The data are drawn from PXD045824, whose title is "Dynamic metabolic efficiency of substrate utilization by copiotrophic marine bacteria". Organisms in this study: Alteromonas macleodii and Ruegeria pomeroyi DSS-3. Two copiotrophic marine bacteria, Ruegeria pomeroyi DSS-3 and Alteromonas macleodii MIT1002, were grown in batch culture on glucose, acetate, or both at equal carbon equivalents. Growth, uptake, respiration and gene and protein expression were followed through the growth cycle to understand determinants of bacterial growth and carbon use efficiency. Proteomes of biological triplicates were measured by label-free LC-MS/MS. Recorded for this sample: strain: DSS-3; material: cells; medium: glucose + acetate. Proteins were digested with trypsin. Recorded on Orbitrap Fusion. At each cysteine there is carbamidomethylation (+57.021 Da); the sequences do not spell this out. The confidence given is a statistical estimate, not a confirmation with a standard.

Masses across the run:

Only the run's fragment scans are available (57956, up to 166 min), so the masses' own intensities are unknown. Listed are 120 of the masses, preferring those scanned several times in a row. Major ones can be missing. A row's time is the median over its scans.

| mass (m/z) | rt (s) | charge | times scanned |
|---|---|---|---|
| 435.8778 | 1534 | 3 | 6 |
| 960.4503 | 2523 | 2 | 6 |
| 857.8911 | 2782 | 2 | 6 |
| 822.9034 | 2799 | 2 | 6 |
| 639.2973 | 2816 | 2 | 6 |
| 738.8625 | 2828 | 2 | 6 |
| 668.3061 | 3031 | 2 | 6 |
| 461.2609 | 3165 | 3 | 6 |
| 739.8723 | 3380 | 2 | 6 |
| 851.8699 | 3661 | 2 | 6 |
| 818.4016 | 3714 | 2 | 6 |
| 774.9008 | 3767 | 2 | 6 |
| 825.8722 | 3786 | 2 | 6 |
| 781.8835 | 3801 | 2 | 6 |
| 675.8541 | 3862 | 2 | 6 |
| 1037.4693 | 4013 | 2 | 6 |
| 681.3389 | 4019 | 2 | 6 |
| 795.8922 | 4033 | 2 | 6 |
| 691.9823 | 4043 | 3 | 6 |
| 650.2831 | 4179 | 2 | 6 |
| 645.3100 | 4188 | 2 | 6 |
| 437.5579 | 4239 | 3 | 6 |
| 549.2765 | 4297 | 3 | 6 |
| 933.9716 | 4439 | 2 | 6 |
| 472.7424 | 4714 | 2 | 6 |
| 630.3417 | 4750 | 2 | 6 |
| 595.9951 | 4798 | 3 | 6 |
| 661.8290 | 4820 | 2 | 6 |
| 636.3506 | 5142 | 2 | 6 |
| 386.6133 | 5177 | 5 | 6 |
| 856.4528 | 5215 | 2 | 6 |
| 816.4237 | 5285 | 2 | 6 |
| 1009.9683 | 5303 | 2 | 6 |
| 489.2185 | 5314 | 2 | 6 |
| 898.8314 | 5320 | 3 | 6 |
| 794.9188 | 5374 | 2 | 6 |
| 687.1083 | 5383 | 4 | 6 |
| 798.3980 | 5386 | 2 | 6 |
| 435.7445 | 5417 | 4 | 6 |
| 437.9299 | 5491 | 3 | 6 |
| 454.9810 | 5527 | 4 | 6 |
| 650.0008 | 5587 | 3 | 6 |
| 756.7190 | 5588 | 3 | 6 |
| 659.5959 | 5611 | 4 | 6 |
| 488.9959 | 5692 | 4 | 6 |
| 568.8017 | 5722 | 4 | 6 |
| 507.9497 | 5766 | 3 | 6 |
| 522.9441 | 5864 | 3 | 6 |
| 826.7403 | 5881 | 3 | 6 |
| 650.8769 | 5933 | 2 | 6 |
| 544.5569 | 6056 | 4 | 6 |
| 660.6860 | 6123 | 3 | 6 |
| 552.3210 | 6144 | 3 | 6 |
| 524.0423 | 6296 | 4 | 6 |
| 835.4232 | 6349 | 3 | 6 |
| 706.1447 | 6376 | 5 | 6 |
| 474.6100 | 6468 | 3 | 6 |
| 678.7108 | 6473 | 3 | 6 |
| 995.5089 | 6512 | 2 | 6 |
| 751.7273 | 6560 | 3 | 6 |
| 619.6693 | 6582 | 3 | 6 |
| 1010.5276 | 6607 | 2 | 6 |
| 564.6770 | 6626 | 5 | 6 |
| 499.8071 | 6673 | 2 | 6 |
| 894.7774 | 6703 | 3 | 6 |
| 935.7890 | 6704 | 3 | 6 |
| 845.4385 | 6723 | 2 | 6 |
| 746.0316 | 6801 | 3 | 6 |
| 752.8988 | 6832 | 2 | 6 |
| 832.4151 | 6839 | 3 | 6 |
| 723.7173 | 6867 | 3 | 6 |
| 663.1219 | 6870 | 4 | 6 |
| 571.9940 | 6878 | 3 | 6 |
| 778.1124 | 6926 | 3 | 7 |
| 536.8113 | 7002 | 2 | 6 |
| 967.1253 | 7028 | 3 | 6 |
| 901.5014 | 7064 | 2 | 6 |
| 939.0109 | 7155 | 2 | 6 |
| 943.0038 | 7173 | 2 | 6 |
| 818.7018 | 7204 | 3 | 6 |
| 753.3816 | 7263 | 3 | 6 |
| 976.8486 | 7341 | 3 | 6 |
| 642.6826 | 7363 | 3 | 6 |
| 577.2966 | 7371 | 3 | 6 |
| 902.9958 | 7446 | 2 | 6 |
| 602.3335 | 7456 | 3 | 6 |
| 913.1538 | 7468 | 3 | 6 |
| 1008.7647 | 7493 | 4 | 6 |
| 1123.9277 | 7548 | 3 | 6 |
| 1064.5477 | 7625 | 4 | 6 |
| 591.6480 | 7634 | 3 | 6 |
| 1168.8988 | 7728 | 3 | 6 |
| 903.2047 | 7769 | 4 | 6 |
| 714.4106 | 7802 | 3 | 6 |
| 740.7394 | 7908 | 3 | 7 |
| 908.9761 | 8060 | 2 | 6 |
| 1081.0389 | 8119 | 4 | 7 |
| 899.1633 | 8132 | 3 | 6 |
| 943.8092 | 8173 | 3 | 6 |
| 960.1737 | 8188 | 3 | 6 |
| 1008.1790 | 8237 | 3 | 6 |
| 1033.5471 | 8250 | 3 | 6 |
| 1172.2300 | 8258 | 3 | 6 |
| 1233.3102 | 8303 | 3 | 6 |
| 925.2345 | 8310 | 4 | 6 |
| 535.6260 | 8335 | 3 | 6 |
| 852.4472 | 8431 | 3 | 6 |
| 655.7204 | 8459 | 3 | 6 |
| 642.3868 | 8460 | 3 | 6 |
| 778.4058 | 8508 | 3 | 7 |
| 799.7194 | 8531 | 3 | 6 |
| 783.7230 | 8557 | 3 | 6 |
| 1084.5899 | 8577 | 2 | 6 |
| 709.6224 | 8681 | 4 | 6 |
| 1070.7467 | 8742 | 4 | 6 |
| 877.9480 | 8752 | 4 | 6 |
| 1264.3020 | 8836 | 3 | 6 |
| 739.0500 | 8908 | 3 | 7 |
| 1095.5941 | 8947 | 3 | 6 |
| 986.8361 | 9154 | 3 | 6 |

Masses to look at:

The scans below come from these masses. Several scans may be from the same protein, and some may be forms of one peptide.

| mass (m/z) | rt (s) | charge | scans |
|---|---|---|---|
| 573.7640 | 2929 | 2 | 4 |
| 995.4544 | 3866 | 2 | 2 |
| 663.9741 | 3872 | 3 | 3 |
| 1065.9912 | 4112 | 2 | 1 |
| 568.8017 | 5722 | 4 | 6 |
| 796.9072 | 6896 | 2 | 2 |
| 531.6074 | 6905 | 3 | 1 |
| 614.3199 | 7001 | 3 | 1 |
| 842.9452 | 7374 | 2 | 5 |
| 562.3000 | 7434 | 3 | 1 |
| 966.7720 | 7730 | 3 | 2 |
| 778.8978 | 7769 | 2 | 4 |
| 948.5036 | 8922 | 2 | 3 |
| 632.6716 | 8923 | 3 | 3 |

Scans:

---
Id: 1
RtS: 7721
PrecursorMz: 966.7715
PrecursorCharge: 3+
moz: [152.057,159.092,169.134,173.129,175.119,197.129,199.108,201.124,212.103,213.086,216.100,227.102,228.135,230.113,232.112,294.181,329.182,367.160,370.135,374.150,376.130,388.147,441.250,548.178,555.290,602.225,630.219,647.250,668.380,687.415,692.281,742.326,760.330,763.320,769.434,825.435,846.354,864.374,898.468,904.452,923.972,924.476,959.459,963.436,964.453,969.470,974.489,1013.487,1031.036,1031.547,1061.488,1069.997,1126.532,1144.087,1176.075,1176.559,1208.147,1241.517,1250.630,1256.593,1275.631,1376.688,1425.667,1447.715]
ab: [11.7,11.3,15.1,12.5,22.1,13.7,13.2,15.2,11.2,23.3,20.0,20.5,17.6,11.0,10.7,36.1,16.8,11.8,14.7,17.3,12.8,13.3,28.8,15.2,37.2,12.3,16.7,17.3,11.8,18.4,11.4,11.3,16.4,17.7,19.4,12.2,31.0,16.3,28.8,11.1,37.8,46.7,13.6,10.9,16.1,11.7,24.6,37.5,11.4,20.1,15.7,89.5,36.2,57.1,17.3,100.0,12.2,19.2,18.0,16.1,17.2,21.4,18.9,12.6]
Proposed peptides:
* GDTNCVIPDRCYATVYDETINFFK 99%
From: Isocitrate dehydrogenase [NADP] (icd, Q5LKR6)
Peak labels: 173.13 = internal TV-CO | 201.12 = internal TV | 213.09 = internal PD | 216.10 = internal TN | 228.14 = internal IN | 294.18 = y2 | 329.18 = internal TIN | 370.14 = b4-H2O | 374.15 = internal NCV | 376.13 = internal TNC | 388.15 = b4 | 441.25 = y3 | 548.18 = b5 | 555.29 = y4 | 630.22 = b6-NH3 | 647.25 = b6 | 668.38 = y5 | 692.28 = internal PDRCY | 742.33 = b7-H2O | 760.33 = b7 | 763.32 = internal PDRCYA | 769.43 = y6 | 898.47 = y7 | 1013.49 = y8 | 1061.49 = y17-NH3²⁺ | 1070.00 = y17²⁺ | 1126.53 = y18²⁺ | 1176.08 = y19²⁺ | 1176.56 = y9 | 1275.63 = y10 | 1376.69 = y11 | 1447.72 = y12

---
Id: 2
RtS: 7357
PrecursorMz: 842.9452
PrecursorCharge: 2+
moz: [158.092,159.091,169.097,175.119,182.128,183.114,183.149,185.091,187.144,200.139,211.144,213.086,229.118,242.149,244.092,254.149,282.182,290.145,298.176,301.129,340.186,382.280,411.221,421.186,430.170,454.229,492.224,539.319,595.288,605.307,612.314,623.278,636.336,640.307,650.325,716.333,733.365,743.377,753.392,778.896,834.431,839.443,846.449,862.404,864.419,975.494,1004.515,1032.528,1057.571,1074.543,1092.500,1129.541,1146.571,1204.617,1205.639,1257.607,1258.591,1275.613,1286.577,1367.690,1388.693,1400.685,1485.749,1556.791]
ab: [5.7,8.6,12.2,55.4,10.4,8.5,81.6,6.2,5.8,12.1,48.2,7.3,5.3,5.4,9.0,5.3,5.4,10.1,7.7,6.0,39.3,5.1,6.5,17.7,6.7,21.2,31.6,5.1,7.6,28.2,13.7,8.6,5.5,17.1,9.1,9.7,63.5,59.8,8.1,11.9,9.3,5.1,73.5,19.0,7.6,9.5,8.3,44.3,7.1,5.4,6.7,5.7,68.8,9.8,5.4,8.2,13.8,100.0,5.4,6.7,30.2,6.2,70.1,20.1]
Proposed peptides:
* KAPIENWIQLAMDR 99%
From: Isocitrate dehydrogenase [NADP] (icd, Q5LKR6)
Peak labels: 158.09 = y1-NH3 | 159.09 = imm W | 169.10 = internal AP | 175.12 = y1 | 182.13 = b2-H2O | 183.11 = b2-NH3 | 183.15 = internal PI-CO | 200.14 = b2 | 211.14 = internal PI | 242.15 = internal IQ | 244.09 = internal EN | 282.18 = internal API | 290.15 = y2 | 301.13 = internal NW | 340.19 = internal PIE | 411.22 = b7-H2O²⁺ | 421.19 = y3 | 430.17 = internal ENW | 454.23 = internal PIEN | 492.22 = y4 | 539.32 = b5 | 605.31 = y5 | 636.34 = b6-NH3 | 640.31 = internal PIENW | 716.33 = y6-NH3 | 733.37 = y6 | 743.38 = y12²⁺ | 753.39 = internal PIENWI | 778.90 = y13²⁺ | 834.43 = precursor-NH3²⁺ | 839.44 = b7 | 846.45 = y7 | 1032.53 = y8 | 1129.54 = y9-NH3 | 1146.57 = y9 | 1257.61 = y10-H2O | 1258.59 = y10-NH3 | 1275.61 = y10 | 1388.69 = y11 | 1485.75 = y12 | 1556.79 = y13

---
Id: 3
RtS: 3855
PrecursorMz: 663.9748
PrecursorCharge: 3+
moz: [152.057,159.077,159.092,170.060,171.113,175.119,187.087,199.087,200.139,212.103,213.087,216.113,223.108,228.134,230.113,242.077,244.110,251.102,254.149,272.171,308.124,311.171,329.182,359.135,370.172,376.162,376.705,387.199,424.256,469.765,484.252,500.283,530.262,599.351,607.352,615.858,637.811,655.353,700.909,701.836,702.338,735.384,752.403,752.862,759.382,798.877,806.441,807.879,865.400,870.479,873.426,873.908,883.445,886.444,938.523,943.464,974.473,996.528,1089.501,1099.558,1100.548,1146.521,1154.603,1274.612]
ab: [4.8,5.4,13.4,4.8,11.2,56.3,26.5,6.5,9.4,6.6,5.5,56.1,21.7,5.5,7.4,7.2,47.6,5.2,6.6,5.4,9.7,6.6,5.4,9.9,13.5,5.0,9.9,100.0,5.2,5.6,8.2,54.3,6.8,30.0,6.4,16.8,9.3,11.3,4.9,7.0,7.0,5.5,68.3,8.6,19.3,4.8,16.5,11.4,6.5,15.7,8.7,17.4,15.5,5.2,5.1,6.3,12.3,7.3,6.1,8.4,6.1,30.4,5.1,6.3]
Proposed peptides:
* GWDQTGAKGDTNCVIPDR 99%
From: Isocitrate dehydrogenase [NADP] (icd, Q5LKR6)
Peak labels: 159.08 = internal TG | 159.09 = imm W | 175.12 = y1 | 200.14 = internal AK | 212.10 = internal QT-H2O | 213.09 = internal PD | 216.11 = a2 | 230.11 = internal QT | 244.11 = b2 | 359.14 = b3 | 370.17 = y3-NH3 | 387.20 = y3 | 500.28 = y4 | 599.35 = y5 | 637.81 = y11²⁺ | 701.84 = y13²⁺ | 702.34 = y13²⁺ 13C | 759.38 = y6 | 807.88 = y15-NH3²⁺ | 865.40 = y16-NH3²⁺ | 873.43 = y7 | 873.91 = y16²⁺ | 974.47 = y8 | 1089.50 = y9 | 1146.52 = y10 | 1274.61 = y11

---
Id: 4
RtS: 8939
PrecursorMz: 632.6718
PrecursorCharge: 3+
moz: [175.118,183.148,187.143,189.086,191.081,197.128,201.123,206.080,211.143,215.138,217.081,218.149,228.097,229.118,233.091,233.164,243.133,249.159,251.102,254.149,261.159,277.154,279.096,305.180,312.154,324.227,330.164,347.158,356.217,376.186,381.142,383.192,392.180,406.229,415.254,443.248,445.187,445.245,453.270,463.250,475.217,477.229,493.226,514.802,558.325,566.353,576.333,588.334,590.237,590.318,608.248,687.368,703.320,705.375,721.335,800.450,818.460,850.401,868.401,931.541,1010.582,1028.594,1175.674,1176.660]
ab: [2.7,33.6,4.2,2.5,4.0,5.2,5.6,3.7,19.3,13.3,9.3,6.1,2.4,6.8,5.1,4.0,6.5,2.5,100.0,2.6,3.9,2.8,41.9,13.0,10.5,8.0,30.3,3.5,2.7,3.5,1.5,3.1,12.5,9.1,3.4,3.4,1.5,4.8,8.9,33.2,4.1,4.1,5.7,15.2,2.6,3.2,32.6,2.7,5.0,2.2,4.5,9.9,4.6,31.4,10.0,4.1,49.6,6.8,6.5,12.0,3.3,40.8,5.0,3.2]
Proposed peptides:
* DYLTDLFPILELGTSAK 99%
From: Isocitrate dehydrogenase [NADP] (icd, Q5LKR6)
Peak labels: 183.15 = internal PI-CO | 187.14 = internal LT-CO | 189.09 = internal TS | 197.13 = internal LT-H2O | 201.12 = y2-NH3 | 211.14 = internal PI | 215.14 = internal LT | 217.08 = internal TD | 218.15 = y2 | 229.12 = internal DL | 233.16 = internal LF-CO | 243.13 = internal LE | 249.16 = internal YL-CO | 251.10 = a2 | 261.16 = internal LF | 277.15 = internal YL | 279.10 = b2 | 305.18 = y3 | 312.15 = internal LTD-H2O | 324.23 = internal PIL | 330.16 = internal LTD | 356.22 = internal ILE | 376.19 = internal DLF | 392.18 = b3 | 406.23 = y4 | 443.25 = internal LTDL | 453.27 = internal PILE | 463.25 = y5 | 475.22 = b4-H2O | 477.23 = internal TDLF | 493.23 = b4 | 514.80 = y10²⁺ | 558.33 = y6-H2O | 566.35 = internal PILEL | 576.33 = y6 | 588.33 = y11²⁺ | 590.24 = b5-H2O | 608.25 = b5 | 687.37 = y7-H2O | 703.32 = b6-H2O | 705.38 = y7 | 721.34 = b6 | 800.45 = y8-H2O | 818.46 = y8 | 850.40 = b7-H2O | 868.40 = b7 | 931.54 = y9 | 1010.58 = y10-H2O | 1028.59 = y10

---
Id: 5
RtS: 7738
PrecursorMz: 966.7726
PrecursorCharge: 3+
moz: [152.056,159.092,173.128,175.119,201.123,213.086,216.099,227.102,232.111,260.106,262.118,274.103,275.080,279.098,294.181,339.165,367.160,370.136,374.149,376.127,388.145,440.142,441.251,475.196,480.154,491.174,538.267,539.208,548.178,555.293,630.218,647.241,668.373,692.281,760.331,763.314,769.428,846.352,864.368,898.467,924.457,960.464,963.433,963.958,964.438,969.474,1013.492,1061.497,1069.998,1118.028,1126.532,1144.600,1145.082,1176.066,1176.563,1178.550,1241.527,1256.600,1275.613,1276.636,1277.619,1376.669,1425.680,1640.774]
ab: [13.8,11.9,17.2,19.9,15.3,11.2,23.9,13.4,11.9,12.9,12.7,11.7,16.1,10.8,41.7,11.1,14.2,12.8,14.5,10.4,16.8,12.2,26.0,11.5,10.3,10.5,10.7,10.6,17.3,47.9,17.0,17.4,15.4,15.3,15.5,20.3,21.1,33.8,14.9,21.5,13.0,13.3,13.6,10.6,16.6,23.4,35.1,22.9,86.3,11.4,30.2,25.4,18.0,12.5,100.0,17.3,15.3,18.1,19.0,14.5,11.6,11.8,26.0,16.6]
Same precursor as scan 1 and at about the same time. Recurring here: scan 1's y7, y8, y9, y10, y11, y17²⁺, y18²⁺ and y19²⁺.
Proposed peptides:
* GDTNCVIPDRCYATVYDETINFFK 99%
From: Isocitrate dehydrogenase [NADP] (icd, Q5LKR6)
Peak labels: 173.13 = internal TV-CO | 201.12 = internal TV | 213.09 = internal PD | 216.10 = internal TN | 232.11 = internal CV-CO | 260.11 = internal CV | 262.12 = internal NF | 274.10 = b3 | 275.08 = internal NC | 279.10 = internal YD | 294.18 = y2 | 370.14 = b4-H2O | 374.15 = internal NCV | 376.13 = internal TNC | 388.15 = b4 | 441.25 = y3 | 475.20 = internal TNCV | 538.27 = y4-NH3 | 548.18 = b5 | 555.29 = y4 | 630.22 = b6-NH3 | 647.24 = b6 | 668.37 = y5 | 692.28 = internal PDRCY | 760.33 = b7 | 763.31 = internal PDRCYA | 769.43 = y6 | 898.47 = y7 | 963.96 = y15²⁺ | 1013.49 = y8 | 1061.50 = y17-NH3²⁺ | 1070.00 = y17²⁺ | 1118.03 = y18-NH3²⁺ | 1126.53 = y18²⁺ | 1176.07 = y19²⁺ | 1176.56 = y9 | 1275.61 = y10 | 1376.67 = y11

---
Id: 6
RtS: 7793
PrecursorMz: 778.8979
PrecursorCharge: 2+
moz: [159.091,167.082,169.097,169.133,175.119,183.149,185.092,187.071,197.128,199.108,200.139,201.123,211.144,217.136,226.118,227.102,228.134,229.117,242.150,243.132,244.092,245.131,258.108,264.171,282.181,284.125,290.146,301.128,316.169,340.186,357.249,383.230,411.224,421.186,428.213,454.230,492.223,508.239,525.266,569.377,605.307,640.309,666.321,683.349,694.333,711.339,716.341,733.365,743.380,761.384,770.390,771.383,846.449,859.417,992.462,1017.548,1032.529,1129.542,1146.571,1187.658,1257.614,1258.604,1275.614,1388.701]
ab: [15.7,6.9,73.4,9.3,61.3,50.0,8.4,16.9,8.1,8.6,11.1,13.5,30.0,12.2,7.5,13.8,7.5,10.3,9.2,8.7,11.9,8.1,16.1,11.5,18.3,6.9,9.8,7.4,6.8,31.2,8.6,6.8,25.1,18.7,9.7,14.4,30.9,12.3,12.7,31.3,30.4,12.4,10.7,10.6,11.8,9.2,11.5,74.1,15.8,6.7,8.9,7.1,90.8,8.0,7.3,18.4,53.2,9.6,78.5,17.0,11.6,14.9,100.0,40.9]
Compared with scan 2, the neutral mass is about 128.09 Da lighter. Shared peaks include scan 2's y5, y6, y7, y8, y9, y10, y11 and y12²⁺. Shifted by that mass: scan 2's b5 to 411.22 (b4 here), b7 to 711.34 (b6 here).
Proposed peptides:
* APIENWIQLAMDR 99%
From: Isocitrate dehydrogenase [NADP] (icd, Q5LKR6)
Peak labels: 159.09 = imm W | 169.10 = b2 | 175.12 = y1 | 183.15 = internal PI-CO | 211.14 = internal PI | 242.15 = internal IQ | 243.13 = internal IE | 244.09 = internal EN | 264.17 = b3-H2O | 282.18 = b3 | 290.15 = y2 | 301.13 = internal NW | 316.17 = internal LAM | 340.19 = internal PIE | 383.23 = a4 | 411.22 = b4 | 421.19 = y3 | 454.23 = internal PIEN | 492.22 = y4 | 508.24 = b5-NH3 | 525.27 = b5 | 605.31 = y5 | 640.31 = internal PIENW | 683.35 = a6 | 711.34 = b6 | 716.34 = y6-NH3 | 733.37 = y6 | 743.38 = y12²⁺ | 770.39 = precursor-NH3²⁺ | 846.45 = y7 | 1032.53 = y8 | 1129.54 = y9-NH3 | 1146.57 = y9 | 1257.61 = y10-H2O | 1275.61 = y10 | 1388.70 = y11

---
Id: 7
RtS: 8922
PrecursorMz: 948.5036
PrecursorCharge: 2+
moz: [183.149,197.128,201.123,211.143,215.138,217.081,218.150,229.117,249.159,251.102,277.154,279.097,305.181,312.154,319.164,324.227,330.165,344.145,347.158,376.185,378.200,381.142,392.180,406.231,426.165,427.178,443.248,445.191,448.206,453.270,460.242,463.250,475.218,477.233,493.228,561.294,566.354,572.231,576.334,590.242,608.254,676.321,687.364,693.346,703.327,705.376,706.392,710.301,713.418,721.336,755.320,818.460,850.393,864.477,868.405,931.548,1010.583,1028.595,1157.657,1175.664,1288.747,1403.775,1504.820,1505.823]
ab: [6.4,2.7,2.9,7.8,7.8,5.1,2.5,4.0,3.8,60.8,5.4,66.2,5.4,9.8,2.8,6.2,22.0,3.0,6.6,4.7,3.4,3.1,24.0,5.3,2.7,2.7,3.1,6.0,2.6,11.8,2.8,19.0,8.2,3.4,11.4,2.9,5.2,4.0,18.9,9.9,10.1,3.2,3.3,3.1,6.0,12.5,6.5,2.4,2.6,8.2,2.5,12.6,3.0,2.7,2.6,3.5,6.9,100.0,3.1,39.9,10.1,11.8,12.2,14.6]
The same neutral mass as scan 4, in a different charge state and at about the same time. Shared peaks include scan 4's y3, y4, y5, y6, y7, y8, y9 and y10.
Proposed peptides:
* DYLTDLFPILELGTSAK 99%
From: Isocitrate dehydrogenase [NADP] (icd, Q5LKR6)
Peak labels: 183.15 = internal PI-CO | 197.13 = internal LT-H2O | 201.12 = y2-NH3 | 211.14 = internal PI | 215.14 = internal LT | 217.08 = internal TD | 218.15 = y2 | 229.12 = internal DL | 249.16 = internal YL-CO | 251.10 = a2 | 277.15 = internal YL | 279.10 = b2 | 305.18 = y3 | 312.15 = internal LTD-H2O | 324.23 = internal PIL | 330.17 = internal LTD | 376.19 = internal DLF | 378.20 = internal YLT | 392.18 = b3 | 406.23 = y4 | 443.25 = internal LTDL | 453.27 = internal PILE | 463.25 = y5 | 475.22 = b4-H2O | 477.23 = internal TDLF | 493.23 = b4 | 566.35 = internal PILEL | 576.33 = y6 | 590.24 = b5-H2O | 608.25 = b5 | 687.36 = y7-H2O | 693.35 = a6 | 703.33 = b6-H2O | 705.38 = y7 | 721.34 = b6 | 818.46 = y8 | 850.39 = b7-H2O | 868.41 = b7 | 931.55 = y9 | 1010.58 = y10-H2O | 1028.60 = y10 | 1157.66 = y11-H2O | 1175.66 = y11 | 1288.75 = y12 | 1403.78 = y13 | 1504.82 = y14 | 1505.82 = y14 13C

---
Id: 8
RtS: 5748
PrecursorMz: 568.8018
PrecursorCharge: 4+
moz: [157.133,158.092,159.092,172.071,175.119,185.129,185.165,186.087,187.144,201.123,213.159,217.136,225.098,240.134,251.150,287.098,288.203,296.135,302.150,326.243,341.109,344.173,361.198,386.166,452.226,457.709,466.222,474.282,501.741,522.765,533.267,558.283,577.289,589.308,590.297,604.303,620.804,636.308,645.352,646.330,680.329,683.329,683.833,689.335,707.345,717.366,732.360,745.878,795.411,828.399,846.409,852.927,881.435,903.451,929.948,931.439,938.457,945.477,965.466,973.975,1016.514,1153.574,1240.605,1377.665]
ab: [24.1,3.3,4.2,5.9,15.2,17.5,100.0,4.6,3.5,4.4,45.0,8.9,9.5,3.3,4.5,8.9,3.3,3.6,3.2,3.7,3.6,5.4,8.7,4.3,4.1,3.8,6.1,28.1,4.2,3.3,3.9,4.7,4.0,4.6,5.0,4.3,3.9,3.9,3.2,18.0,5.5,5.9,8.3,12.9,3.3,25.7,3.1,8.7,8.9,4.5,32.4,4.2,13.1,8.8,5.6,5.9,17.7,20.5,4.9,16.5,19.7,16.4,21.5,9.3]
Proposed peptides:
* IVLANGDVLHSHAVEAGDIWR 99%
From: Isocitrate dehydrogenase [NADP] (icd, Q5LKR6)
Peak labels: 157.13 = internal LA-CO | 158.09 = y1-NH3 | 159.09 = imm W | 172.07 = internal NG | 175.12 = y1 | 185.13 = internal LA | 185.17 = a2 | 186.09 = internal AN | 213.16 = b2 | 225.10 = internal HS | 251.15 = internal LH | 287.10 = internal NGD | 296.14 = internal SHA | 326.24 = b3 | 344.17 = y2-NH3 | 361.20 = y2 | 386.17 = internal NGDV | 474.28 = y3 | 577.29 = y10²⁺ | 589.31 = y4 | 620.80 = y11²⁺ | 646.33 = y5 | 680.33 = y12-H2O²⁺ | 689.34 = y12²⁺ | 717.37 = y6 | 745.88 = y13²⁺ | 795.41 = y14²⁺ | 828.40 = y7-H2O | 846.41 = y7 | 852.93 = y15²⁺ | 881.44 = y16²⁺ | 929.95 = y17-NH3²⁺ | 938.46 = y17²⁺ | 945.48 = y8 | 965.47 = y18-NH3²⁺ | 973.98 = y18²⁺ | 1016.51 = y9 | 1153.57 = y10 | 1240.61 = y11 | 1377.67 = y12

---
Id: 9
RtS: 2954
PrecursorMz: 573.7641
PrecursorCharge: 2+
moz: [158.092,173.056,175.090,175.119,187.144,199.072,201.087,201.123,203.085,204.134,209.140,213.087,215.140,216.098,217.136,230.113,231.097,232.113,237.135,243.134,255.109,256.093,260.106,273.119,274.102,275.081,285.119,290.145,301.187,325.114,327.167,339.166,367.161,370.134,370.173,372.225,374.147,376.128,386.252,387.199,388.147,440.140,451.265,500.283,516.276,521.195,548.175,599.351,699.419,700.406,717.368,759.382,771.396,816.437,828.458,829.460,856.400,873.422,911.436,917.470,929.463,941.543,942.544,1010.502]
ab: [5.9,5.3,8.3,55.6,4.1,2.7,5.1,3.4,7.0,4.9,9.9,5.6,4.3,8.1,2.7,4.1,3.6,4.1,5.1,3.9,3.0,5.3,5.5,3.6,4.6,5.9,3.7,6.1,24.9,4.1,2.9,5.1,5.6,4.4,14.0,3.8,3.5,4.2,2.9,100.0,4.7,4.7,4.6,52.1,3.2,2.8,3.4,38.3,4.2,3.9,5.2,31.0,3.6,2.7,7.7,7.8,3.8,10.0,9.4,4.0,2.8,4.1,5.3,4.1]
Relative to scan 3, the neutral mass is about 843.39 Da lighter. The peaks in common include that scan's y1, y3, y4, y5, y6 and y7.
Proposed peptides:
* GDTNCVIPDR 99%
From: Isocitrate dehydrogenase [NADP] (icd, Q5LKR6)
Peak labels: 158.09 = y1-NH3 | 173.06 = b2 | 175.12 = y1 | 213.09 = internal PD | 216.10 = internal TN | 232.11 = internal CV-CO | 256.09 = b3-H2O | 260.11 = internal CV | 273.12 = y2-NH3 | 274.10 = b3 | 275.08 = internal NC | 290.15 = y2 | 370.13 = b4-H2O | 370.17 = y3-NH3 | 374.15 = internal NCV | 376.13 = internal TNC | 387.20 = y3 | 388.15 = b4 | 500.28 = y4 | 548.18 = b5 | 599.35 = y5 | 759.38 = y6 | 856.40 = y7-NH3 | 873.42 = y7

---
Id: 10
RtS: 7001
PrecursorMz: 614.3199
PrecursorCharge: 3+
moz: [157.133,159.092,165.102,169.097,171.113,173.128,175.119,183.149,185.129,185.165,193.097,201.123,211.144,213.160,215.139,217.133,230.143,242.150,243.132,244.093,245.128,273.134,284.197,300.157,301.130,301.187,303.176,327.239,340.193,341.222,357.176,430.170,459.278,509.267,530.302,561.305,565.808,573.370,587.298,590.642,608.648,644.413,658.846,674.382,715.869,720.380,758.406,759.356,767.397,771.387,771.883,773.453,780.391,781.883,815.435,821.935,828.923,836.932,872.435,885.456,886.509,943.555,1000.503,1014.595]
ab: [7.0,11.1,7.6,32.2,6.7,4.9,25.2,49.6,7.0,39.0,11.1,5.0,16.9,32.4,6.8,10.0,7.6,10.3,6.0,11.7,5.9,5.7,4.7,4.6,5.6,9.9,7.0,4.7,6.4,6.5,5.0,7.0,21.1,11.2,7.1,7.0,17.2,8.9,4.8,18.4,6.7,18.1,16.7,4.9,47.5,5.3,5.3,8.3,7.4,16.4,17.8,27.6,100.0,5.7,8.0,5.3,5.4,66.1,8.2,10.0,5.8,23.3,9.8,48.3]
Compared with scan 6, this peptide measures about 284.16 Da heavier. The peaks in common include that scan's b2 and y1. Moved by the same mass, divided by the ion's charge: that scan's y12²⁺ to 885.46 (y14²⁺ here).
Proposed peptides:
* APIENWIQLAMDRQR 99%
From: Isocitrate dehydrogenase [NADP] (icd, Q5LKR6)
Peak labels: 157.13 = internal LA-CO | 159.09 = imm W | 169.10 = b2 | 175.12 = y1 | 183.15 = internal PI-CO | 185.13 = internal LA | 211.14 = internal PI | 215.14 = internal IE-CO | 230.14 = y3²⁺ | 242.15 = internal IQ | 243.13 = internal IE | 244.09 = internal EN | 273.13 = internal NW-CO | 301.13 = internal NW | 303.18 = y2 | 357.18 = internal IEN | 430.17 = internal ENW | 459.28 = y3 | 509.27 = y8²⁺ | 565.81 = y9²⁺ | 590.64 = y14³⁺ | 608.65 = precursor-NH3³⁺ | 658.85 = y10²⁺ | 715.87 = y11²⁺ | 759.36 = y6-NH3 | 771.39 = y12-H2O²⁺ | 771.88 = y12-NH3²⁺ | 780.39 = y12²⁺ | 836.93 = y13²⁺ | 872.44 = y7-NH3 | 885.46 = y14²⁺ | 1000.50 = y8-NH3
Probable second peptide in the scan: VLAGLEALATLR [z=2] - 213.16 = b2 | 284.20 = b3 | 573.37 = y5 | 773.45 = y7 | 943.56 = y9 | 1014.60 = y10

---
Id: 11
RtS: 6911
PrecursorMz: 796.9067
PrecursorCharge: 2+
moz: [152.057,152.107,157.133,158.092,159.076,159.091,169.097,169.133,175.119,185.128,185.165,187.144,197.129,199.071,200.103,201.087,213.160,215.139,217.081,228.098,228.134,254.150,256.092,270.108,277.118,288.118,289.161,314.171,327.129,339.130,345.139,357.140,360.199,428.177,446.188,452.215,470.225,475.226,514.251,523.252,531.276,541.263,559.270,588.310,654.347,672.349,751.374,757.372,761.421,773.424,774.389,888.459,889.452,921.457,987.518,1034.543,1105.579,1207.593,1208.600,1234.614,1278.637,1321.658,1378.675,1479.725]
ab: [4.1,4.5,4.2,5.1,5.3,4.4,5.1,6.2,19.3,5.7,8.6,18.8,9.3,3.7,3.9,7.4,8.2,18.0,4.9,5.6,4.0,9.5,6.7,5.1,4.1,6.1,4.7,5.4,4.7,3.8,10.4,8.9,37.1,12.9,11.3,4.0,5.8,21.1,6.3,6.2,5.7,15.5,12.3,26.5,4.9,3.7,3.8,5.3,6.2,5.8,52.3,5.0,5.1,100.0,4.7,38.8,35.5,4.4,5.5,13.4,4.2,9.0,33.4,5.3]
Proposed peptides:
* LTGSEAIFWLDANR 99%
From: Isocitrate dehydrogenase [NADP] (icd, Q5LKR6)
Peak labels: 157.13 = internal AI-CO | 158.09 = y1-NH3 | 159.08 = internal TG | 159.09 = imm W | 175.12 = y1 | 185.13 = internal AI | 187.14 = a2 | 197.13 = b2-H2O | 199.07 = internal SE-H2O | 201.09 = internal EA | 215.14 = b2 | 217.08 = internal SE | 254.15 = b3-H2O | 270.11 = internal SEA-H2O | 288.12 = internal SEA | 289.16 = y2 | 314.17 = internal EAI | 345.14 = internal GSEA | 360.20 = y3 | 470.23 = b5-H2O | 475.23 = y4 | 531.28 = a6 | 541.26 = b6-H2O | 559.27 = b6 | 588.31 = y5 | 654.35 = b7-H2O | 774.39 = y6 | 921.46 = y7 | 1034.54 = y8 | 1105.58 = y9 | 1234.61 = y10 | 1321.66 = y11 | 1378.68 = y12 | 1479.73 = y13

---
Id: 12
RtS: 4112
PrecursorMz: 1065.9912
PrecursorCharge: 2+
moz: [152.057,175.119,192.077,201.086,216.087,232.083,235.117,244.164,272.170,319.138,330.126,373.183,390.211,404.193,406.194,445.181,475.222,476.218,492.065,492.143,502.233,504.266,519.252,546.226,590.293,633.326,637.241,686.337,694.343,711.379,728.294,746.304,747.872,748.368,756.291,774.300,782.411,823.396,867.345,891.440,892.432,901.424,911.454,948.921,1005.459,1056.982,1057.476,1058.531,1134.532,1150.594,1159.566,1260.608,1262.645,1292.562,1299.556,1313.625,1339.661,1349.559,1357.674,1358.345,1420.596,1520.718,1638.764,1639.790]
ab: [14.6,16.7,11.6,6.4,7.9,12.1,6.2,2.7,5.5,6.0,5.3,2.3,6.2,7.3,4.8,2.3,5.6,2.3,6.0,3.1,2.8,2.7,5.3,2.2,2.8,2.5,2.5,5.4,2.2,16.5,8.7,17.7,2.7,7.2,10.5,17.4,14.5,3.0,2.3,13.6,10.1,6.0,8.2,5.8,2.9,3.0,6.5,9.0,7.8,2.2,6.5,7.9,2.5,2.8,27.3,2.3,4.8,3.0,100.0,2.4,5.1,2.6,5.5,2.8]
Proposed peptides:
* AEEYGSHPTTFEAPAD[Dehydrated]GTIR 65%
* AEEYGSHPTTFEAPADGT[Dehydrated]IR 20%
Same sequence; the site is what is uncertain.
From: Isocitrate dehydrogenase [NADP] (icd, Q5LKR6) (or a close relative)
Peak labels (top candidate): 175.12 = y1 | 201.09 = b2 | 235.12 = internal HP | 330.13 = b3 | 445.18 = internal YGSH | 637.24 = b6 | 694.34 = y7-NH3 | 711.38 = y7 | 746.30 = a7 | 747.87 = y14²⁺ | 756.29 = b7-H2O | 774.30 = b7 | 782.41 = y8 | 892.43 = y17-H2O²⁺ | 901.42 = y17²⁺ | 911.45 = y9 | 1056.98 = precursor-H2O²⁺ | 1057.48 = precursor-NH3²⁺ | 1058.53 = y10 | 1159.57 = y11 | 1260.61 = y12 | 1339.66 = y13-H2O | 1349.56 = b12 | 1357.67 = y13 | 1420.60 = b13 | 1638.76 = y16

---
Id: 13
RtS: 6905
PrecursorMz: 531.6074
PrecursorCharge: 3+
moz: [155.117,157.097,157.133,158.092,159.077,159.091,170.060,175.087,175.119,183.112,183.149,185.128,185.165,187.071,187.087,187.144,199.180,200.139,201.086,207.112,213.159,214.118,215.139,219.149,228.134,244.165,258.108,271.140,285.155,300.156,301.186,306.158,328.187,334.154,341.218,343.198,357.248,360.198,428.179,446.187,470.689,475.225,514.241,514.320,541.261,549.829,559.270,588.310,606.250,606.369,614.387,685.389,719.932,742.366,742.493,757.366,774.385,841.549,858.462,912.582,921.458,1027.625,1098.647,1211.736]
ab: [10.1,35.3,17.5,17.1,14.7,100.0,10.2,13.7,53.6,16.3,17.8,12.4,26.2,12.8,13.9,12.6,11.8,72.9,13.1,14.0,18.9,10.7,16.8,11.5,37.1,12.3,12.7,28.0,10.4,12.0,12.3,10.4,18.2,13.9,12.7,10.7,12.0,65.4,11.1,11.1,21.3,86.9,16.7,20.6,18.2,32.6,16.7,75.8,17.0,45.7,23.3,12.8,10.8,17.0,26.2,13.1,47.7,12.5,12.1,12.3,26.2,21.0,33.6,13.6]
The same neutral mass as scan 11, in a different charge state and at about the same time. Shared peaks include scan 11's b2, b6, y1, y3, y4, y5, y6 and y7.
Proposed peptides:
* LTGSEAIFWLDANR 99%
From: Isocitrate dehydrogenase [NADP] (icd, Q5LKR6)
Peak labels: 158.09 = y1-NH3 | 159.09 = imm W | 175.12 = y1 | 187.14 = a2 | 215.14 = b2 | 244.17 = a3 | 300.16 = internal LDA | 360.20 = y3 | 475.23 = y4 | 541.26 = b6-H2O | 559.27 = b6 | 588.31 = y5 | 757.37 = y6-NH3 | 774.39 = y6 | 921.46 = y7
Probable second peptide in the scan: GVNILADAVKVTLGPK [z=3] - 157.10 = b2 | 271.14 = b3 | 301.19 = y3 | 614.39 = y6 | 841.55 = y8 | 912.58 = y9 | 1098.65 = y11 | 1211.74 = y12

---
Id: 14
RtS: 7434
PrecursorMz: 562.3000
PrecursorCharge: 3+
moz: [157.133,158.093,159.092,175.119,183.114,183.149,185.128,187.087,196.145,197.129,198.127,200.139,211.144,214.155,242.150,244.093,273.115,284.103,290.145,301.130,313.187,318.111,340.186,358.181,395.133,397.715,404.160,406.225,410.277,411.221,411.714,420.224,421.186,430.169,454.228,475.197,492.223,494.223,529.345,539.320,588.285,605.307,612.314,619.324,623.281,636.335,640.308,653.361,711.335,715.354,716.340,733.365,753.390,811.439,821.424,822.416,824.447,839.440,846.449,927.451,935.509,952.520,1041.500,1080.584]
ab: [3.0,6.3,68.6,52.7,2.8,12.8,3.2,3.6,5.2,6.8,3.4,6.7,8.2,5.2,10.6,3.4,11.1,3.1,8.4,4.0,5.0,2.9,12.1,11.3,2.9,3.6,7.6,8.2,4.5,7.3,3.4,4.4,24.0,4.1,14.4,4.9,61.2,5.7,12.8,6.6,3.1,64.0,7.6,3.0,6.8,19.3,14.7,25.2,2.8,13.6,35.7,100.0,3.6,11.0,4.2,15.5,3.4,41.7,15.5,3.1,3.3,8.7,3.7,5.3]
Same neutral mass as scan 2, in a different charge state. Shared peaks include that scan's b7, y1, y2, y3, y4, y5, y6 and y7.
Proposed peptides:
* KAPIENWIQLAMDR 99%
From: Isocitrate dehydrogenase [NADP] (icd, Q5LKR6)
Peak labels: 157.13 = internal LA-CO | 158.09 = y1-NH3 | 159.09 = imm W | 175.12 = y1 | 183.11 = b2-NH3 | 183.15 = internal PI-CO | 185.13 = internal LA | 197.13 = b4-NH3²⁺ | 200.14 = b2 | 211.14 = internal PI | 214.16 = internal IQ-CO | 242.15 = internal IQ | 244.09 = internal EN | 290.15 = y2 | 301.13 = internal NW | 313.19 = internal QLA | 318.11 = internal AMD | 340.19 = internal PIE | 358.18 = y6-H2O²⁺ | 404.16 = y3-NH3 | 410.28 = b4 | 411.22 = b7-H2O²⁺ | 411.71 = b7-NH3²⁺ | 420.22 = b7²⁺ | 421.19 = y3 | 430.17 = internal ENW | 454.23 = internal PIEN | 475.20 = y4-NH3 | 492.22 = y4 | 539.32 = b5 | 588.29 = y5-NH3 | 605.31 = y5 | 636.34 = b6-NH3 | 640.31 = internal PIENW | 653.36 = b6 | 715.35 = y6-H2O | 716.34 = y6-NH3 | 733.37 = y6 | 753.39 = internal PIENWI | 821.42 = b7-H2O | 822.42 = b7-NH3 | 839.44 = b7 | 846.45 = y7 | 952.52 = b8 | 1080.58 = b9

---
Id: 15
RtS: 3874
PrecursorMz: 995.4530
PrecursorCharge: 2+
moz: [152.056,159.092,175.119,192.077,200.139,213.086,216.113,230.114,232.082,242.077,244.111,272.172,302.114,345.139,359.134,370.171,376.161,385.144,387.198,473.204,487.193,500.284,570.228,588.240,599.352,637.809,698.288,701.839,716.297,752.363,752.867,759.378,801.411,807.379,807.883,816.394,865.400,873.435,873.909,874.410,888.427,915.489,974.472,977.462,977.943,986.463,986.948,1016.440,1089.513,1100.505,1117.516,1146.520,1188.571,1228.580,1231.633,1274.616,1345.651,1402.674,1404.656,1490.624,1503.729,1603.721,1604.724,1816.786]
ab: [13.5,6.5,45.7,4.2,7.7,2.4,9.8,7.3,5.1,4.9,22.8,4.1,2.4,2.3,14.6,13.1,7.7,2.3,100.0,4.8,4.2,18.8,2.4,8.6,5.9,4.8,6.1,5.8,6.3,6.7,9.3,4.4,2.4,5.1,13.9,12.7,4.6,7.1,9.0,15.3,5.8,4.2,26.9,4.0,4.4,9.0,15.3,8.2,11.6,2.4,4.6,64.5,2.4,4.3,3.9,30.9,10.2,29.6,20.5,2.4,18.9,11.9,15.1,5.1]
The same neutral mass as scan 3, in a different charge state and at about the same time. Recurring here: that scan's y7, y8, y9, y10, y11, y11²⁺, y13²⁺ and y16²⁺.
Proposed peptides:
* GWDQTGAKGDTNCVIPDR 99%
From: Isocitrate dehydrogenase [NADP] (icd, Q5LKR6)
Peak labels: 159.09 = imm W | 175.12 = y1 | 200.14 = internal AK | 213.09 = internal PD | 216.11 = a2 | 230.11 = internal QT | 244.11 = b2 | 302.11 = internal WD | 345.14 = internal DQT | 359.13 = b3 | 370.17 = y3-NH3 | 387.20 = y3 | 487.19 = b4 | 500.28 = y4 | 570.23 = b5-H2O | 588.24 = b5 | 599.35 = y5 | 637.81 = y11²⁺ | 698.29 = b7-H2O | 701.84 = y13²⁺ | 716.30 = b7 | 752.36 = y14²⁺ | 752.87 = y14²⁺ 13C | 759.38 = y6 | 807.38 = y15-H2O²⁺ | 807.88 = y15-NH3²⁺ | 816.39 = y15²⁺ | 865.40 = y16-NH3²⁺ | 873.44 = y7 | 873.91 = y16²⁺ | 874.41 = y16²⁺ 13C | 974.47 = y8 | 986.46 = precursor-H2O²⁺ | 986.95 = precursor-NH3²⁺ | 1016.44 = b10 | 1089.51 = y9 | 1146.52 = y10 | 1274.62 = y11 | 1345.65 = y12 | 1402.67 = y13 | 1490.62 = b14 | 1503.73 = y14 | 1603.72 = b15 | 1604.72 = b15 13C

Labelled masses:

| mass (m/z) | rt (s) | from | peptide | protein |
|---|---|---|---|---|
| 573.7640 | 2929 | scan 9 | GDTNCVIPDR | icd |
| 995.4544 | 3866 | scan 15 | GWDQTGAKGDTNCVIPDR | icd |
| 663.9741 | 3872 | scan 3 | GWDQTGAKGDTNCVIPDR | icd |
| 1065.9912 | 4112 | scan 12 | AEEYGSHPTTFEAPAD[Dehydrated]GTIR (site uncertain) | icd (or a close relative) |
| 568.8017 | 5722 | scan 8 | IVLANGDVLHSHAVEAGDIWR | icd |
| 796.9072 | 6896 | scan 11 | LTGSEAIFWLDANR | icd |
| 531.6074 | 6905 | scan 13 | LTGSEAIFWLDANR | icd |
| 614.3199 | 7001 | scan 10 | APIENWIQLAMDRQR | icd |
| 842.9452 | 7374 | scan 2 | KAPIENWIQLAMDR | icd |
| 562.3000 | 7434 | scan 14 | KAPIENWIQLAMDR | icd |
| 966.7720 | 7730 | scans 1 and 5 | GDTNCVIPDRCYATVYDETINFFK | icd |
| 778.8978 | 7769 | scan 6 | APIENWIQLAMDR | icd |
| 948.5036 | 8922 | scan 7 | DYLTDLFPILELGTSAK | icd |
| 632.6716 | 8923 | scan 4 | DYLTDLFPILELGTSAK | icd |

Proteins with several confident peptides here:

- Scans 1, 2, 3, 4, 5, 6, 7, 8, 9, 10, 11, 12, 13, 14 and 15: 10 peptides of Isocitrate dehydrogenase [NADP] (icd, Q5LKR6). These scans cover residues 363-394, 417-457, 463-492 and 547-563 of its 737 residues. 1 of the peptides could also come from a close relative.